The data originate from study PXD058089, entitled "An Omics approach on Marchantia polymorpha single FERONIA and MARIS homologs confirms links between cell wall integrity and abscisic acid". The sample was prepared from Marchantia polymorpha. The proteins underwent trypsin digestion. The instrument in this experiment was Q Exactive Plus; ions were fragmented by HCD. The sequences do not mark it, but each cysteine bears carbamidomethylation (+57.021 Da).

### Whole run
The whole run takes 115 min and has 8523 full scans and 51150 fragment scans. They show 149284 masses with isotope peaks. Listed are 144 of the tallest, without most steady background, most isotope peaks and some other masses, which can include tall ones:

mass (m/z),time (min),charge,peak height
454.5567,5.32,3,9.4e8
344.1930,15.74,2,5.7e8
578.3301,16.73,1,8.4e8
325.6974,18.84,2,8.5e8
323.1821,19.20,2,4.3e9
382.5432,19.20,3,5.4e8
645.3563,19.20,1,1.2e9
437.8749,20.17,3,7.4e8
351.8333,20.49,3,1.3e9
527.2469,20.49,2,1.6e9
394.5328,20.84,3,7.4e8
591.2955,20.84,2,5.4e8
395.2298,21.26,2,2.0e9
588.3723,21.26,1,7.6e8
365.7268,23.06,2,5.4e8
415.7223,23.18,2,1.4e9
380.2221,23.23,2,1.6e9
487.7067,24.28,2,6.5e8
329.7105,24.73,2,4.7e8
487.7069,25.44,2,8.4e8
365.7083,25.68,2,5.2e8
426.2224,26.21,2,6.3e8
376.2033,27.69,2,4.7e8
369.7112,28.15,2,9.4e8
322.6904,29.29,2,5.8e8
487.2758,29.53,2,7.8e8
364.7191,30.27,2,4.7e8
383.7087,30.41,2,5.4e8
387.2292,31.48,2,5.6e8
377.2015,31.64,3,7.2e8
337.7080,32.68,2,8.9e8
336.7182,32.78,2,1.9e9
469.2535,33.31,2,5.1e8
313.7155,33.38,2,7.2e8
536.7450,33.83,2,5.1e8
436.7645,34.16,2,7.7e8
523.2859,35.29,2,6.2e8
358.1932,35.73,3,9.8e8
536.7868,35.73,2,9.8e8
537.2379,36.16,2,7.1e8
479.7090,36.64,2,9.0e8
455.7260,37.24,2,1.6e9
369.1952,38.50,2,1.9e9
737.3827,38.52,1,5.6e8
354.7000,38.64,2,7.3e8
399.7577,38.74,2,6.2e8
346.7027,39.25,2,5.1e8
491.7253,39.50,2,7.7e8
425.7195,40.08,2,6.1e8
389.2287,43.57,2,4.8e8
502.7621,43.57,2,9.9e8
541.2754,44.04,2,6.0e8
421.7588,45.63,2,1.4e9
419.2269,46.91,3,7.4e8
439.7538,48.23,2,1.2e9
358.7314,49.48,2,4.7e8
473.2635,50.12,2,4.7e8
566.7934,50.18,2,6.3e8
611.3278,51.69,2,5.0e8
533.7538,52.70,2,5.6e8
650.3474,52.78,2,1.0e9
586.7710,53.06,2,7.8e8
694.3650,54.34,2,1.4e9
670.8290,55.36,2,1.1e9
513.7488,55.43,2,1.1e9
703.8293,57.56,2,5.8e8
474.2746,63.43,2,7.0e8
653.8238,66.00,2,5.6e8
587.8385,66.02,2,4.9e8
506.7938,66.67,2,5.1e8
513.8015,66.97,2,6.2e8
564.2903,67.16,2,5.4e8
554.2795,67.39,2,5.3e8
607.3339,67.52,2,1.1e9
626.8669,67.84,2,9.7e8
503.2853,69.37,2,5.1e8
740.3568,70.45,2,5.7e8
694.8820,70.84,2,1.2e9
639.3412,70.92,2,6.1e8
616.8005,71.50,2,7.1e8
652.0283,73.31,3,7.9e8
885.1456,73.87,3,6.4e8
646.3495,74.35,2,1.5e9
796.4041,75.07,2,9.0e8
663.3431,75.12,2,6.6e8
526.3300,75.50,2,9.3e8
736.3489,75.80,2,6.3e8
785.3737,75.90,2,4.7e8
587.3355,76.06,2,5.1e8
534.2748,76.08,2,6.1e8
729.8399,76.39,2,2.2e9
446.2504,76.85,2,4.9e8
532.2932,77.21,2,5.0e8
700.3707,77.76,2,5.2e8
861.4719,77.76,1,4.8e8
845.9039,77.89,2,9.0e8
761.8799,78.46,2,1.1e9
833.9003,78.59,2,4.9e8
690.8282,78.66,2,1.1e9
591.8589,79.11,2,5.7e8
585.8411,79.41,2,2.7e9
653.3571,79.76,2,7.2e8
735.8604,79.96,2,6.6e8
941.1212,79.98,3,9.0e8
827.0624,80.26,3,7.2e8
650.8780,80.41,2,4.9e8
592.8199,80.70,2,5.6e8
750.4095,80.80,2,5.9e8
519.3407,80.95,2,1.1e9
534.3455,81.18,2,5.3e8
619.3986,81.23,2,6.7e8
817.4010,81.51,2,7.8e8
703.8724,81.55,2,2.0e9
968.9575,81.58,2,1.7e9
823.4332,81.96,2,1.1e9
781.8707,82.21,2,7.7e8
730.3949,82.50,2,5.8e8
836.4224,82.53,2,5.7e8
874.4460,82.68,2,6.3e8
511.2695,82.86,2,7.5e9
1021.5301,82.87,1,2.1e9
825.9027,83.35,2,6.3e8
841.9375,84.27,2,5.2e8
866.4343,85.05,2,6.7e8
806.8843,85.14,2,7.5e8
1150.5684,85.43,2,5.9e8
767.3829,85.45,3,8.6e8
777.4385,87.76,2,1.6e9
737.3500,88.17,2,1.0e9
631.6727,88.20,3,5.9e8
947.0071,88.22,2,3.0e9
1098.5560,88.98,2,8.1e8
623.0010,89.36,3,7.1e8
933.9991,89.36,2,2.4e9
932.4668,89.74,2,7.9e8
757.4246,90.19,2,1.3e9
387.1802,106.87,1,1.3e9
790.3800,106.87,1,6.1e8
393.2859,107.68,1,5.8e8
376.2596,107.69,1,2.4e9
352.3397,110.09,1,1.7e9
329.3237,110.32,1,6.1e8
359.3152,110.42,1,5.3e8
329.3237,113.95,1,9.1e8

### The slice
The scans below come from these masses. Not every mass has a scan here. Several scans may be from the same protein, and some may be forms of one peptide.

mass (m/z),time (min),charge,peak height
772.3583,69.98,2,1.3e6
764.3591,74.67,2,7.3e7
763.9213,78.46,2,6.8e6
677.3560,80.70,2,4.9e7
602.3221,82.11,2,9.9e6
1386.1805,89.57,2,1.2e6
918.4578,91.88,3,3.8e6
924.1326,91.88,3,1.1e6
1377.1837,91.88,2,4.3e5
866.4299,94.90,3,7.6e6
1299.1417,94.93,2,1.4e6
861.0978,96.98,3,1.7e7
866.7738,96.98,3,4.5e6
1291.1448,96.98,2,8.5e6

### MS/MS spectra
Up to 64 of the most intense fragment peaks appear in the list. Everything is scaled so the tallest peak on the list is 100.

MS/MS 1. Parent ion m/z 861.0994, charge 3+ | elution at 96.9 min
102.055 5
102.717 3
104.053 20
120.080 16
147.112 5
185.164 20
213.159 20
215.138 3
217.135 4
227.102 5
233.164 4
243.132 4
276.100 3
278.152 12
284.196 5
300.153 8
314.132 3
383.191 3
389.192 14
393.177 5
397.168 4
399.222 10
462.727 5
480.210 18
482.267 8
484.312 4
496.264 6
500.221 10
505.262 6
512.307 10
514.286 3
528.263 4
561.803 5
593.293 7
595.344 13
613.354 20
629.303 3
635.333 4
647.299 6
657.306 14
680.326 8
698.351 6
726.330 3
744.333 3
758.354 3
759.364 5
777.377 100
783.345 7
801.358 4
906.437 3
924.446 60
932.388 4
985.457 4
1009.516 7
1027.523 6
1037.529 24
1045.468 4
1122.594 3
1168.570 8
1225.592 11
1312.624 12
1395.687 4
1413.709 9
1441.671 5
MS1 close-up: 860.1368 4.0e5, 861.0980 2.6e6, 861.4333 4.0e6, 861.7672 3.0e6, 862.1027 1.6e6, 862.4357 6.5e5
Explained peaks: 147.112 (y1); 278.152 (y2); 393.177 (y3); 480.210 (y4); 593.293 (y5); 680.326 (y6); 777.377 (y7); 389.192 (y7++); 924.446 (y8); 462.727 (y8++); 1037.529 (y9); 1168.570 (y10); 1225.592 (y11); 1312.624 (y12); 1441.671 (y13); 213.159 (b2); 284.196 (b3); 399.222 (b4); 512.307 (b5); 613.354 (b6); 1027.523 (b10); 1413.709 (b14); 759.364 (y7-H2O); 906.437 (y8-H2O); 595.344 (b6-H2O); 1009.516 (b10-H2O); 1122.594 (b11-H2O); 1395.687 (b14-H2O); 185.164 (a2); 484.312 (a5); 215.138 (int LT); 227.102 (int PE); 243.132 (int LE); 276.100 (int SGM); 300.153 (int LAD); 314.132 (int PES); 528.263 (int PESTL); 657.306 (int PESTLE); 102.055 (immonium E); 104.053 (immonium M); 120.080 (immonium F)
Likeliest peptide: VLADLTPESTLESGMLFPSISDMK
Est. probability: 99%
Close rivals: none in contention

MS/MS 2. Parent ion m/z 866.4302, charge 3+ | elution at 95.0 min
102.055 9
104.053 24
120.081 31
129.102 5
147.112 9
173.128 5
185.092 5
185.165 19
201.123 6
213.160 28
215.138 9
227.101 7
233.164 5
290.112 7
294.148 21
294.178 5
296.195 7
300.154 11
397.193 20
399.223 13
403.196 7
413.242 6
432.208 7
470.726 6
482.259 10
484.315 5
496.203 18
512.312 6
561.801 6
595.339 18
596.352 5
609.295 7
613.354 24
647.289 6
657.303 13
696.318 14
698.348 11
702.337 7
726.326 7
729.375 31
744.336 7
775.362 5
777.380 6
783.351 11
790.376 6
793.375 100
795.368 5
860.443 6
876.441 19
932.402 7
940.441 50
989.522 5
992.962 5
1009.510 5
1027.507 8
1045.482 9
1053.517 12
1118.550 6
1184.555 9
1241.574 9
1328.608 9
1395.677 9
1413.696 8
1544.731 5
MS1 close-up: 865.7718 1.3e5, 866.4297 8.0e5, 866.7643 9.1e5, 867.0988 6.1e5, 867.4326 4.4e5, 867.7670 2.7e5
Against scan 1, the neutral mass is about 15.99 Da heavier. Recurring here: scan 1's b2, b4, b5, b6, b14 and y1. Moved by the same mass: scan 1's y2 to 294.148, y4 to 496.203, y5 to 609.295, y6 to 696.318, y7 to 793.375.
Explained peaks: 147.112 (y1); 294.148 (y2); 496.203 (y4); 609.295 (y5); 696.318 (y6); 793.375 (y7); 397.193 (y7++); 940.441 (y8); 470.726 (y8++); 1053.517 (y9); 1184.555 (y10); 1241.574 (y11); 1328.608 (y12); 992.962 (y18++); 213.160 (b2); 399.223 (b4); 512.312 (b5); 613.354 (b6); 1413.696 (b14); 1544.731 (b15); 129.102 (y1-H2O); 432.208 (y4-CH4SO); 729.375 (y7-CH4SO); 775.362 (y7-H2O); 876.441 (y8-CH4SO); 989.522 (y9-CH4SO); 777.380 (y14-NH3++); 595.339 (b6-H2O); 1009.510 (b10-H2O); 1395.677 (b14-H2O); 185.165 (a2); 484.315 (a5); 173.128 (int SI-CO); 185.092 (int PS); 201.123 (int SI); 215.138 (int LT); 227.101 (int PE); 300.154 (int LAD); 657.303 (int PESTLE); 102.055 (immonium E); 104.053 (immonium M); 120.081 (immonium F)
Likeliest peptide: VLADLTPESTLESGMLFPSISDM(ox)K
Est. probability: 99%
Close rivals: none in contention

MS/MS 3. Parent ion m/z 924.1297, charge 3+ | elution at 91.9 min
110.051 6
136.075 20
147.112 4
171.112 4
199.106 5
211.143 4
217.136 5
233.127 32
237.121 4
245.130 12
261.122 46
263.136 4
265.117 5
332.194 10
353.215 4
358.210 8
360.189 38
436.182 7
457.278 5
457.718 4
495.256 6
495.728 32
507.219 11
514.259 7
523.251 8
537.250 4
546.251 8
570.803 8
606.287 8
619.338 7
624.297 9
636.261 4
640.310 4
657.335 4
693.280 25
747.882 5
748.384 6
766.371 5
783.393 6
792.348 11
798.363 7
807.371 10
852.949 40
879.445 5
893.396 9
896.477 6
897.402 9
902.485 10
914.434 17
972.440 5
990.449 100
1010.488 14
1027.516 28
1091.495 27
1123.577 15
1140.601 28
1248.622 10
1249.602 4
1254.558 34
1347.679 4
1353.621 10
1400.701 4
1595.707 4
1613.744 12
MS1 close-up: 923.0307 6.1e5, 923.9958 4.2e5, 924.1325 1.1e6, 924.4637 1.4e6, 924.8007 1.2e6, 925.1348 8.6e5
Explained peaks: 147.112 (y1); 436.182 (y3); 507.219 (y4); 636.261 (y5); 693.280 (y6); 792.348 (y7); 893.396 (y8); 990.449 (y9); 495.728 (y9++); 1091.495 (y10); 546.251 (y10++); 1254.558 (y11); 1353.621 (y12); 245.130 (b2); 358.210 (b3); 657.335 (b6); 914.434 (b8); 1027.516 (b9); 1140.601 (b10); 972.440 (y9-H2O); 537.250 (y10-H2O++); 640.310 (b6-NH3); 897.402 (b8-NH3); 1010.488 (b9-NH3); 1123.577 (b10-NH3); 217.136 (a2); 171.112 (int TP-CO); 199.106 (int TP); 237.121 (int YT-CO); 263.136 (int YV); 265.117 (int YT); 136.075 (immonium Y)
Likeliest peptide: LMINNAQELLP(ox)YVYTPTVGEACEK via the M+1 peak
Est. probability: 90%
Close rivals: none in contention

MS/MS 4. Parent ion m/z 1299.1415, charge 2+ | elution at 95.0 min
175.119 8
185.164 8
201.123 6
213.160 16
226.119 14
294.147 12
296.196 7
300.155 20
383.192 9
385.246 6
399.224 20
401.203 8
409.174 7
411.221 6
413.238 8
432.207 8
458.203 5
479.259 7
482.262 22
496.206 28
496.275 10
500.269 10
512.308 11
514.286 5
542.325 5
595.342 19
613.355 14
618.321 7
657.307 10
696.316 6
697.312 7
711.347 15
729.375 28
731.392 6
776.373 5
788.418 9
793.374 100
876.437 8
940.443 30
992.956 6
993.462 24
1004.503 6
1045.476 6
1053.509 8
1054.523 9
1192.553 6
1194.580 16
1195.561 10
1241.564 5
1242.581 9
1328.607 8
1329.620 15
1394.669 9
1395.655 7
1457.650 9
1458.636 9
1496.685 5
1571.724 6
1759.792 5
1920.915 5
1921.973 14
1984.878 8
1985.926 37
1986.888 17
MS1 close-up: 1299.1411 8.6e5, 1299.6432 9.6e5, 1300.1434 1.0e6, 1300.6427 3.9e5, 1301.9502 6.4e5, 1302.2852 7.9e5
Same neutral mass as scan 2, at another charge and at about the same time. The peaks in common include that scan's b6, y2, y4, y6, y7, y8, y12 and y18++.
Explained peaks: 294.147 (y2); 409.174 (y3); 496.206 (y4); 696.316 (y6); 793.374 (y7); 940.443 (y8); 1328.607 (y12); 1457.650 (y13); 992.956 (y18++); 213.160 (b2); 399.224 (b4); 512.308 (b5); 613.355 (b6); 432.207 (y4-CH4SO); 729.375 (y7-CH4SO); 1920.915 (y18-CH4SO); 595.342 (b6-H2O); 185.164 (a2); 300.155 (int LAD); 401.203 (int ADLT); 413.238 (int LADL); 657.307 (int PESTLE)
Likeliest peptide: VLADLTPESTLESGMLFPSISDM(ox)K
Est. probability: 99%
Close rivals: none in contention

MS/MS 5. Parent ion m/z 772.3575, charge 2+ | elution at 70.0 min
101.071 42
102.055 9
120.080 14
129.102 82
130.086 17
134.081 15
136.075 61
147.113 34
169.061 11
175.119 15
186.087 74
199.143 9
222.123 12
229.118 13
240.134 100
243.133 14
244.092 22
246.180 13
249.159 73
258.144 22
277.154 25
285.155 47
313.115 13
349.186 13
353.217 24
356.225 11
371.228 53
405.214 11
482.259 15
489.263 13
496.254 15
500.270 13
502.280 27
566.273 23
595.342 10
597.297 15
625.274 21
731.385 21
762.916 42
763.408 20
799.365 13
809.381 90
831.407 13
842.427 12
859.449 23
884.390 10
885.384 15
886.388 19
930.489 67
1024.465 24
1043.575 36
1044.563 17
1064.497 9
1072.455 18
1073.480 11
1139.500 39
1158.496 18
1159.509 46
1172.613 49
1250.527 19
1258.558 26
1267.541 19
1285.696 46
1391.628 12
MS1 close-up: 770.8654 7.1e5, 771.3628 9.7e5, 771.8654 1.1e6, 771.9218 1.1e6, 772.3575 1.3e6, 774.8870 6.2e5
Explained peaks: 147.113 (y1); 349.186 (y2); 496.254 (y3); 597.297 (y4); 809.381 (y6); 1024.465 (y8); 1139.500 (y9); 1267.541 (y10); 277.154 (b2); 405.214 (b3); 129.102 (y1-H2O); 130.086 (y1-NH3); 1250.527 (y10-NH3); 625.274 (y10-H2O++); 249.159 (a2); 101.071 (immonium Q); 120.080 (immonium F); 136.075 (immonium Y)
Likeliest peptide: YLQDSQPDTFW(ox)K
Est. probability: 90%
Close rivals: none in contention

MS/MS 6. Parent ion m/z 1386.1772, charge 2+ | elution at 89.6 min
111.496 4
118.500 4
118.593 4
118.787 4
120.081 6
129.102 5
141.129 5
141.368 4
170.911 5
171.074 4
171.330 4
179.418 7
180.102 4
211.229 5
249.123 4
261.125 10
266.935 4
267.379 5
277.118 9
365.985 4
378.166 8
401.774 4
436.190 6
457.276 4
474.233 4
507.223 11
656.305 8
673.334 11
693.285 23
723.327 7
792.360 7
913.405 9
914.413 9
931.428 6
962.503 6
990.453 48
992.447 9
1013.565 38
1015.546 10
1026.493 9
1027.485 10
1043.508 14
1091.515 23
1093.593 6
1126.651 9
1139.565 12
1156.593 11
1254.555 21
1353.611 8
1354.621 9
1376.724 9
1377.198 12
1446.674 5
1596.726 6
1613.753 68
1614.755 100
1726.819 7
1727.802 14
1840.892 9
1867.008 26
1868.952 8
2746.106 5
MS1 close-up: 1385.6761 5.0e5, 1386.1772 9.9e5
Explained peaks: 436.190 (y3); 507.223 (y4); 693.285 (y6); 792.360 (y7); 990.453 (y9); 1091.515 (y10); 1254.555 (y11); 1353.611 (y12); 1613.753 (y14); 1726.819 (y15); 261.125 (b2); 673.334 (b6); 1043.508 (b9); 1156.593 (b10); 129.102 (y1-H2O); 1596.726 (y14-NH3); 656.305 (b6-NH3); 913.405 (b8-NH3); 1026.493 (b9-NH3); 1139.565 (b10-NH3); 914.413 (b8-NH3 M+1); 1354.621 (y12 M+1); 1614.755 (y14 M+1)
Likeliest peptide: LM(ox)INNAQELLPYVYTPTVGEACEK via the M+2 peak
Est. probability: 99%
Close rivals: none in contention

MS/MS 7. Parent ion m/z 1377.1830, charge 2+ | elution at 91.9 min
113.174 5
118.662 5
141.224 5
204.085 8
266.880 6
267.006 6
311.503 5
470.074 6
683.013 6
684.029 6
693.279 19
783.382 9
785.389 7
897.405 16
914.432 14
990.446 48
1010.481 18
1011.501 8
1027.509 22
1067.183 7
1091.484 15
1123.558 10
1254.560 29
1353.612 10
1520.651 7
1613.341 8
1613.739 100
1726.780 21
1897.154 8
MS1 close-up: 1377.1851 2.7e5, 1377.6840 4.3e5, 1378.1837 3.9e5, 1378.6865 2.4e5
Explained peaks: 693.279 (y6); 990.446 (y9); 1091.484 (y10); 1254.560 (y11); 1353.612 (y12); 1613.739 (y14); 785.389 (b7); 914.432 (b8); 1027.509 (b9); 897.405 (b8-NH3); 1010.481 (b9-NH3); 1123.558 (b10-NH3)
Likeliest peptide: LMINNAQELLPYVYTPTVGEACEK
Est. probability: 90%
Close rivals: none in contention

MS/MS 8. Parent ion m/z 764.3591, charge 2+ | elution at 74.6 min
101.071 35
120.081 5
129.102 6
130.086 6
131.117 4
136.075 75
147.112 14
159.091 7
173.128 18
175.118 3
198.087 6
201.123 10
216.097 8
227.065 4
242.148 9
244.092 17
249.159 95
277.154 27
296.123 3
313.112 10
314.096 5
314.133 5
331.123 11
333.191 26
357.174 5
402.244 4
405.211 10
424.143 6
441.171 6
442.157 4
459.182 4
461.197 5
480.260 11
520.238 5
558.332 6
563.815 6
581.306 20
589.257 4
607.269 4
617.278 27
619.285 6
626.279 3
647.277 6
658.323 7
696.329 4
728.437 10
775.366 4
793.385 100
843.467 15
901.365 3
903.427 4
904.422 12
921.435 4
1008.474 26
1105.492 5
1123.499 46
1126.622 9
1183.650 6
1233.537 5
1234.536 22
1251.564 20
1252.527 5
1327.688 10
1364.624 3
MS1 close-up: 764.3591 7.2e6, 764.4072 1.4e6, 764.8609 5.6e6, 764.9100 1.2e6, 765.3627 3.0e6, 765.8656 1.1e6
Compared with scan 5, this peptide measures about 16.00 Da lighter. Recurring here: that scan's b2, b3 and y1. Moved by the same mass: that scan's y2 to 333.191, y3 to 480.260, y4 to 581.306, y6 to 793.385, y8 to 1008.474.
Explained peaks: 147.112 (y1); 333.191 (y2); 480.260 (y3); 581.306 (y4); 696.329 (y5); 793.385 (y6); 921.435 (y7); 1008.474 (y8); 1123.499 (y9); 1251.564 (y10); 626.279 (y10++); 277.154 (b2); 405.211 (b3); 520.238 (b4); 607.269 (b5); 129.102 (y1-H2O); 130.086 (y1-NH3); 775.366 (y6-H2O); 903.427 (y7-H2O); 904.422 (y7-NH3); 1105.492 (y9-H2O); 1234.536 (y10-NH3); 617.278 (y10-H2O++); 589.257 (b5-H2O); 249.159 (a2); 198.087 (int SQ-H2O); 216.097 (int SQ); 242.148 (int LQ); 244.092 (int QD); 296.123 (int PDT-H2O); 313.112 (int QDS-H2O); 314.133 (int PDT); 331.123 (int QDS); 357.174 (int LQD); 459.182 (int QDSQ); 647.277 (int PDTFW); 101.071 (immonium Q); 120.081 (immonium F); 136.075 (immonium Y); 159.091 (immonium W)
Likeliest peptide: YLQDSQPDTFWK
Est. probability: 99%
Close rivals: none in contention

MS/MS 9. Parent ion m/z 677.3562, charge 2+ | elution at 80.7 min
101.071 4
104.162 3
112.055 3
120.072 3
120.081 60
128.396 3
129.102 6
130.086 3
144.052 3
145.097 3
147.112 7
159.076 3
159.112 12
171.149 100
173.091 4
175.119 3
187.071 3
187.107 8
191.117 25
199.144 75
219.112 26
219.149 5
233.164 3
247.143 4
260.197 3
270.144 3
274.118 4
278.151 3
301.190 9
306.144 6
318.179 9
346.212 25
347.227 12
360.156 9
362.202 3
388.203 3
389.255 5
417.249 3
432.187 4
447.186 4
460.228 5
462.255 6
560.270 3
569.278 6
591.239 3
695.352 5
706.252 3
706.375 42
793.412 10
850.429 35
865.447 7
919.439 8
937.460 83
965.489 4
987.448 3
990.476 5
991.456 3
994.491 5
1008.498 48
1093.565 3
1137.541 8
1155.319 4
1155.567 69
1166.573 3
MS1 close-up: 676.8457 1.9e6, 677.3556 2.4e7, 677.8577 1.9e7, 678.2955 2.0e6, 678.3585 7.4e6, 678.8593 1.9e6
Explained peaks: 147.112 (y1); 260.197 (y2); 347.227 (y3); 462.255 (y4); 706.375 (y6); 793.412 (y7); 850.429 (y8); 937.460 (y9); 1008.498 (y10); 1155.567 (y11); 199.144 (b2); 346.212 (b3); 417.249 (b4); 129.102 (y1-H2O); 130.086 (y1-NH3); 388.203 (y7-H2O++); 460.228 (y9-H2O++); 569.278 (y11-H2O++); 171.149 (a2); 389.255 (a4); 159.076 (int AS); 191.117 (int FA-CO); 219.112 (int FA); 219.149 (int VF-CO); 247.143 (int VF); 306.144 (int FAS); 318.179 (int VFA); 360.156 (int PFD); 447.186 (int SPFD); 560.270 (int PFDSL); 120.081 (immonium F)
Likeliest peptide: VVFASGSPFDSLK
Est. probability: 99%
Close rivals: none in contention

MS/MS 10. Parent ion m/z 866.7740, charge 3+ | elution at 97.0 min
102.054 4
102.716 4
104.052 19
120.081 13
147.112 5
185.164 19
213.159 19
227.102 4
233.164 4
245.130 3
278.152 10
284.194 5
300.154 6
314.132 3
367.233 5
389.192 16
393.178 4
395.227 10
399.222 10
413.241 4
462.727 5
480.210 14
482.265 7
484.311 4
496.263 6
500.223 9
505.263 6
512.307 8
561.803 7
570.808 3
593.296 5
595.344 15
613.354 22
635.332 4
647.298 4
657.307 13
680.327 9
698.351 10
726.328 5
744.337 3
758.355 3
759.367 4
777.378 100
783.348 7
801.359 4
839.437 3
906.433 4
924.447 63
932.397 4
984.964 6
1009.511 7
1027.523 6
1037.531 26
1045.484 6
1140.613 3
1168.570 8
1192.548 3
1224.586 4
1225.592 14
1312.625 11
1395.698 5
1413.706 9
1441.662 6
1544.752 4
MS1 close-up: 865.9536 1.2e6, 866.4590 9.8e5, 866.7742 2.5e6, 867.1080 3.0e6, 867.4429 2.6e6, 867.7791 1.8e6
Explained peaks: 147.112 (y1); 278.152 (y2); 393.178 (y3); 480.210 (y4); 593.296 (y5); 680.327 (y6); 777.378 (y7); 389.192 (y7++); 924.447 (y8); 462.727 (y8++); 1037.531 (y9); 213.159 (b2); 284.194 (b3); 399.222 (b4); 512.307 (b5); 613.354 (b6); 1027.523 (b10); 1140.613 (b11); 1413.706 (b14); 759.367 (y7-H2O); 906.433 (y8-H2O); 595.344 (b6-H2O); 1009.511 (b10-H2O); 1395.698 (b14-H2O); 185.164 (a2); 484.311 (a5); 227.102 (int PE); 300.154 (int LAD); 314.132 (int PES); 413.241 (int LADL); 657.307 (int PESTLE); 102.054 (immonium E); 104.052 (immonium M); 120.081 (immonium F)
Likeliest peptide: VLADLTPESTLESGM(ox)LFPSISDMK via the M+1 peak
Est. probability: 65%
Close rivals: VLADLTP(ox)ESTLESGMLFPSISDMK via the M+1 peak (confidence 25%)
These differ only in where the modification sits.

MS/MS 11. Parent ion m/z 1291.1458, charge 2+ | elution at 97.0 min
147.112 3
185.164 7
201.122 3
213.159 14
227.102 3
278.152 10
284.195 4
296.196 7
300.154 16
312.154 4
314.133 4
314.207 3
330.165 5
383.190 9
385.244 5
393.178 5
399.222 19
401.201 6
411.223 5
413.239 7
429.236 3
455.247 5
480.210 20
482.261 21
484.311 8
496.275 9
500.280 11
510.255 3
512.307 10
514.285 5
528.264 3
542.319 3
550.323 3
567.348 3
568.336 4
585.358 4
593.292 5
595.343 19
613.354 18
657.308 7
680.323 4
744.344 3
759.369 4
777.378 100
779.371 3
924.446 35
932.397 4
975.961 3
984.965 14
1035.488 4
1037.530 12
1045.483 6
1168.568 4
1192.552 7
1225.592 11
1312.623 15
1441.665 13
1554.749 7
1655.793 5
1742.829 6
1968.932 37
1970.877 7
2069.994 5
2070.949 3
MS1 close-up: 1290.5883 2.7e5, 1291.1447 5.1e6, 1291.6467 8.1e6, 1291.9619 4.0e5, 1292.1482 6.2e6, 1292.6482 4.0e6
Same neutral mass as scan 1, at another charge and at about the same time. Recurring here: that scan's y6, y7, y8, y9, y10, y11, y12 and y13.
Explained peaks: 147.112 (y1); 278.152 (y2); 393.178 (y3); 480.210 (y4); 593.292 (y5); 680.323 (y6); 777.378 (y7); 924.446 (y8); 1037.530 (y9); 1168.568 (y10); 1225.592 (y11); 1312.623 (y12); 1441.665 (y13); 1554.749 (y14); 1655.793 (y15); 1742.829 (y16); 1968.932 (y18); 984.965 (y18++); 1035.488 (y19++); 213.159 (b2); 284.195 (b3); 399.222 (b4); 512.307 (b5); 613.354 (b6); 759.369 (y7-H2O); 975.961 (y18-H2O++); 595.343 (b6-H2O); 185.164 (a2); 484.311 (a5); 585.358 (a6); 201.122 (int SI); 227.102 (int PE); 300.154 (int LAD); 312.154 (int DLT-H2O); 314.133 (int PES); 330.165 (int DLT); 401.201 (int ADLT); 413.239 (int LADL); 528.264 (int PESTL); 657.308 (int PESTLE)
Likeliest peptide: VLADLTPESTLESGMLFPSISDMK
Est. probability: 99%
Close rivals: none in contention

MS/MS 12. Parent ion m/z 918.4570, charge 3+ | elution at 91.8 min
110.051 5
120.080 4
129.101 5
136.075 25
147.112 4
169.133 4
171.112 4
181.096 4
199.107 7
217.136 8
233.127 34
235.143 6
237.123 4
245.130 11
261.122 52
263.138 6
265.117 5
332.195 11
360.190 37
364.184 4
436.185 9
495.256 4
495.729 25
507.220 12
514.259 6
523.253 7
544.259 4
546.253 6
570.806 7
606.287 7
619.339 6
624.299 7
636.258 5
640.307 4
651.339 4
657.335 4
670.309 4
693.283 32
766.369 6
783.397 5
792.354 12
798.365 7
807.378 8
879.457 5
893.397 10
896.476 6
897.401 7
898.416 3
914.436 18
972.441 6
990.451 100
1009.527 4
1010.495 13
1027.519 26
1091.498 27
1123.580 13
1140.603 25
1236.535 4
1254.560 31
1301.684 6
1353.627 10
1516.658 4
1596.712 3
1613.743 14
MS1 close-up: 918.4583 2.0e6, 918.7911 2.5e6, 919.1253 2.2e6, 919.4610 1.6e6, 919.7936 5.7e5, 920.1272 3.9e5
The same neutral mass as scan 7, in a different charge state and at about the same time. Shared peaks include that scan's b8, b9, y6, y9, y10, y11, y12 and y14.
Explained peaks: 147.112 (y1); 436.185 (y3); 507.220 (y4); 636.258 (y5); 693.283 (y6); 792.354 (y7); 893.397 (y8); 990.451 (y9); 495.729 (y9++); 1091.498 (y10); 546.253 (y10++); 1254.560 (y11); 1353.627 (y12); 1613.743 (y14); 807.378 (y14++); 245.130 (b2); 657.335 (b6); 914.436 (b8); 1027.519 (b9); 1140.603 (b10); 129.101 (y1-H2O); 972.441 (y9-H2O); 1596.712 (y14-NH3); 798.365 (y14-H2O++); 640.307 (b6-NH3); 897.401 (b8-NH3); 1010.495 (b9-NH3); 1123.580 (b10-NH3); 217.136 (a2); 171.112 (int TP-CO); 181.096 (int TP-H2O); 199.107 (int TP); 233.127 (int PY-CO); 235.143 (int YV-CO); 237.123 (int YT-CO); 261.122 (int PY); 263.138 (int YV); 265.117 (int YT); 360.190 (int PYV); 364.184 (int VYT); 523.253 (int PYVY); 624.299 (int PYVYT); 136.075 (immonium Y)
Likeliest peptide: LMINNAQELLPYVYTPTVGEACEK
Est. probability: 99%
Close rivals: none in contention

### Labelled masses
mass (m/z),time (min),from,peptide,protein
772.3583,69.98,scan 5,YLQDSQPDTFW(ox)K,Malic enzyme (A0AAF6C0Q8)
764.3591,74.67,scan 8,YLQDSQPDTFWK,Malic enzyme (A0AAF6C0Q8)
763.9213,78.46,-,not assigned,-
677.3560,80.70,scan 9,VVFASGSPFDSLK,Malic enzyme (A0AAF6C0Q8)
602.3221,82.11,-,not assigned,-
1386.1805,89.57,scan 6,LM(ox)INNAQELLPYVYTPTVGEACEK via the M+2 peak,Malic enzyme (A0AAF6C0Q8)
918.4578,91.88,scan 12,LMINNAQELLPYVYTPTVGEACEK,Malic enzyme (A0AAF6C0Q8)
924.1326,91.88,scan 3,LMINNAQELLP(ox)YVYTPTVGEACEK via the M+1 peak,Malic enzyme (A0AAF6C0Q8)
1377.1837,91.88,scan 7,LMINNAQELLPYVYTPTVGEACEK,Malic enzyme (A0AAF6C0Q8)
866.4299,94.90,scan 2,VLADLTPESTLESGMLFPSISDM(ox)K,Malic enzyme (A0AAF6C0Q8)
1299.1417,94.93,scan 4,VLADLTPESTLESGMLFPSISDM(ox)K,Malic enzyme (A0AAF6C0Q8)
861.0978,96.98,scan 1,VLADLTPESTLESGMLFPSISDMK,Malic enzyme (A0AAF6C0Q8)
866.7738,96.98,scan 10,VLADLTPESTLESGM(ox)LFPSISDMK via the M+1 peak (site uncertain),Malic enzyme (A0AAF6C0Q8)
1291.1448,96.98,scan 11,VLADLTPESTLESGMLFPSISDMK,Malic enzyme (A0AAF6C0Q8)

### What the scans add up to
- Scans 1, 2, 3, 4, 5, 6, 7, 8, 9, 10, 11 and 12: 4 peptides of Malic enzyme (Mp_7g17310, A0AAF6C0Q8). These scans cover residues 377-389, 433-456 and 541-576 of its 1019 residues.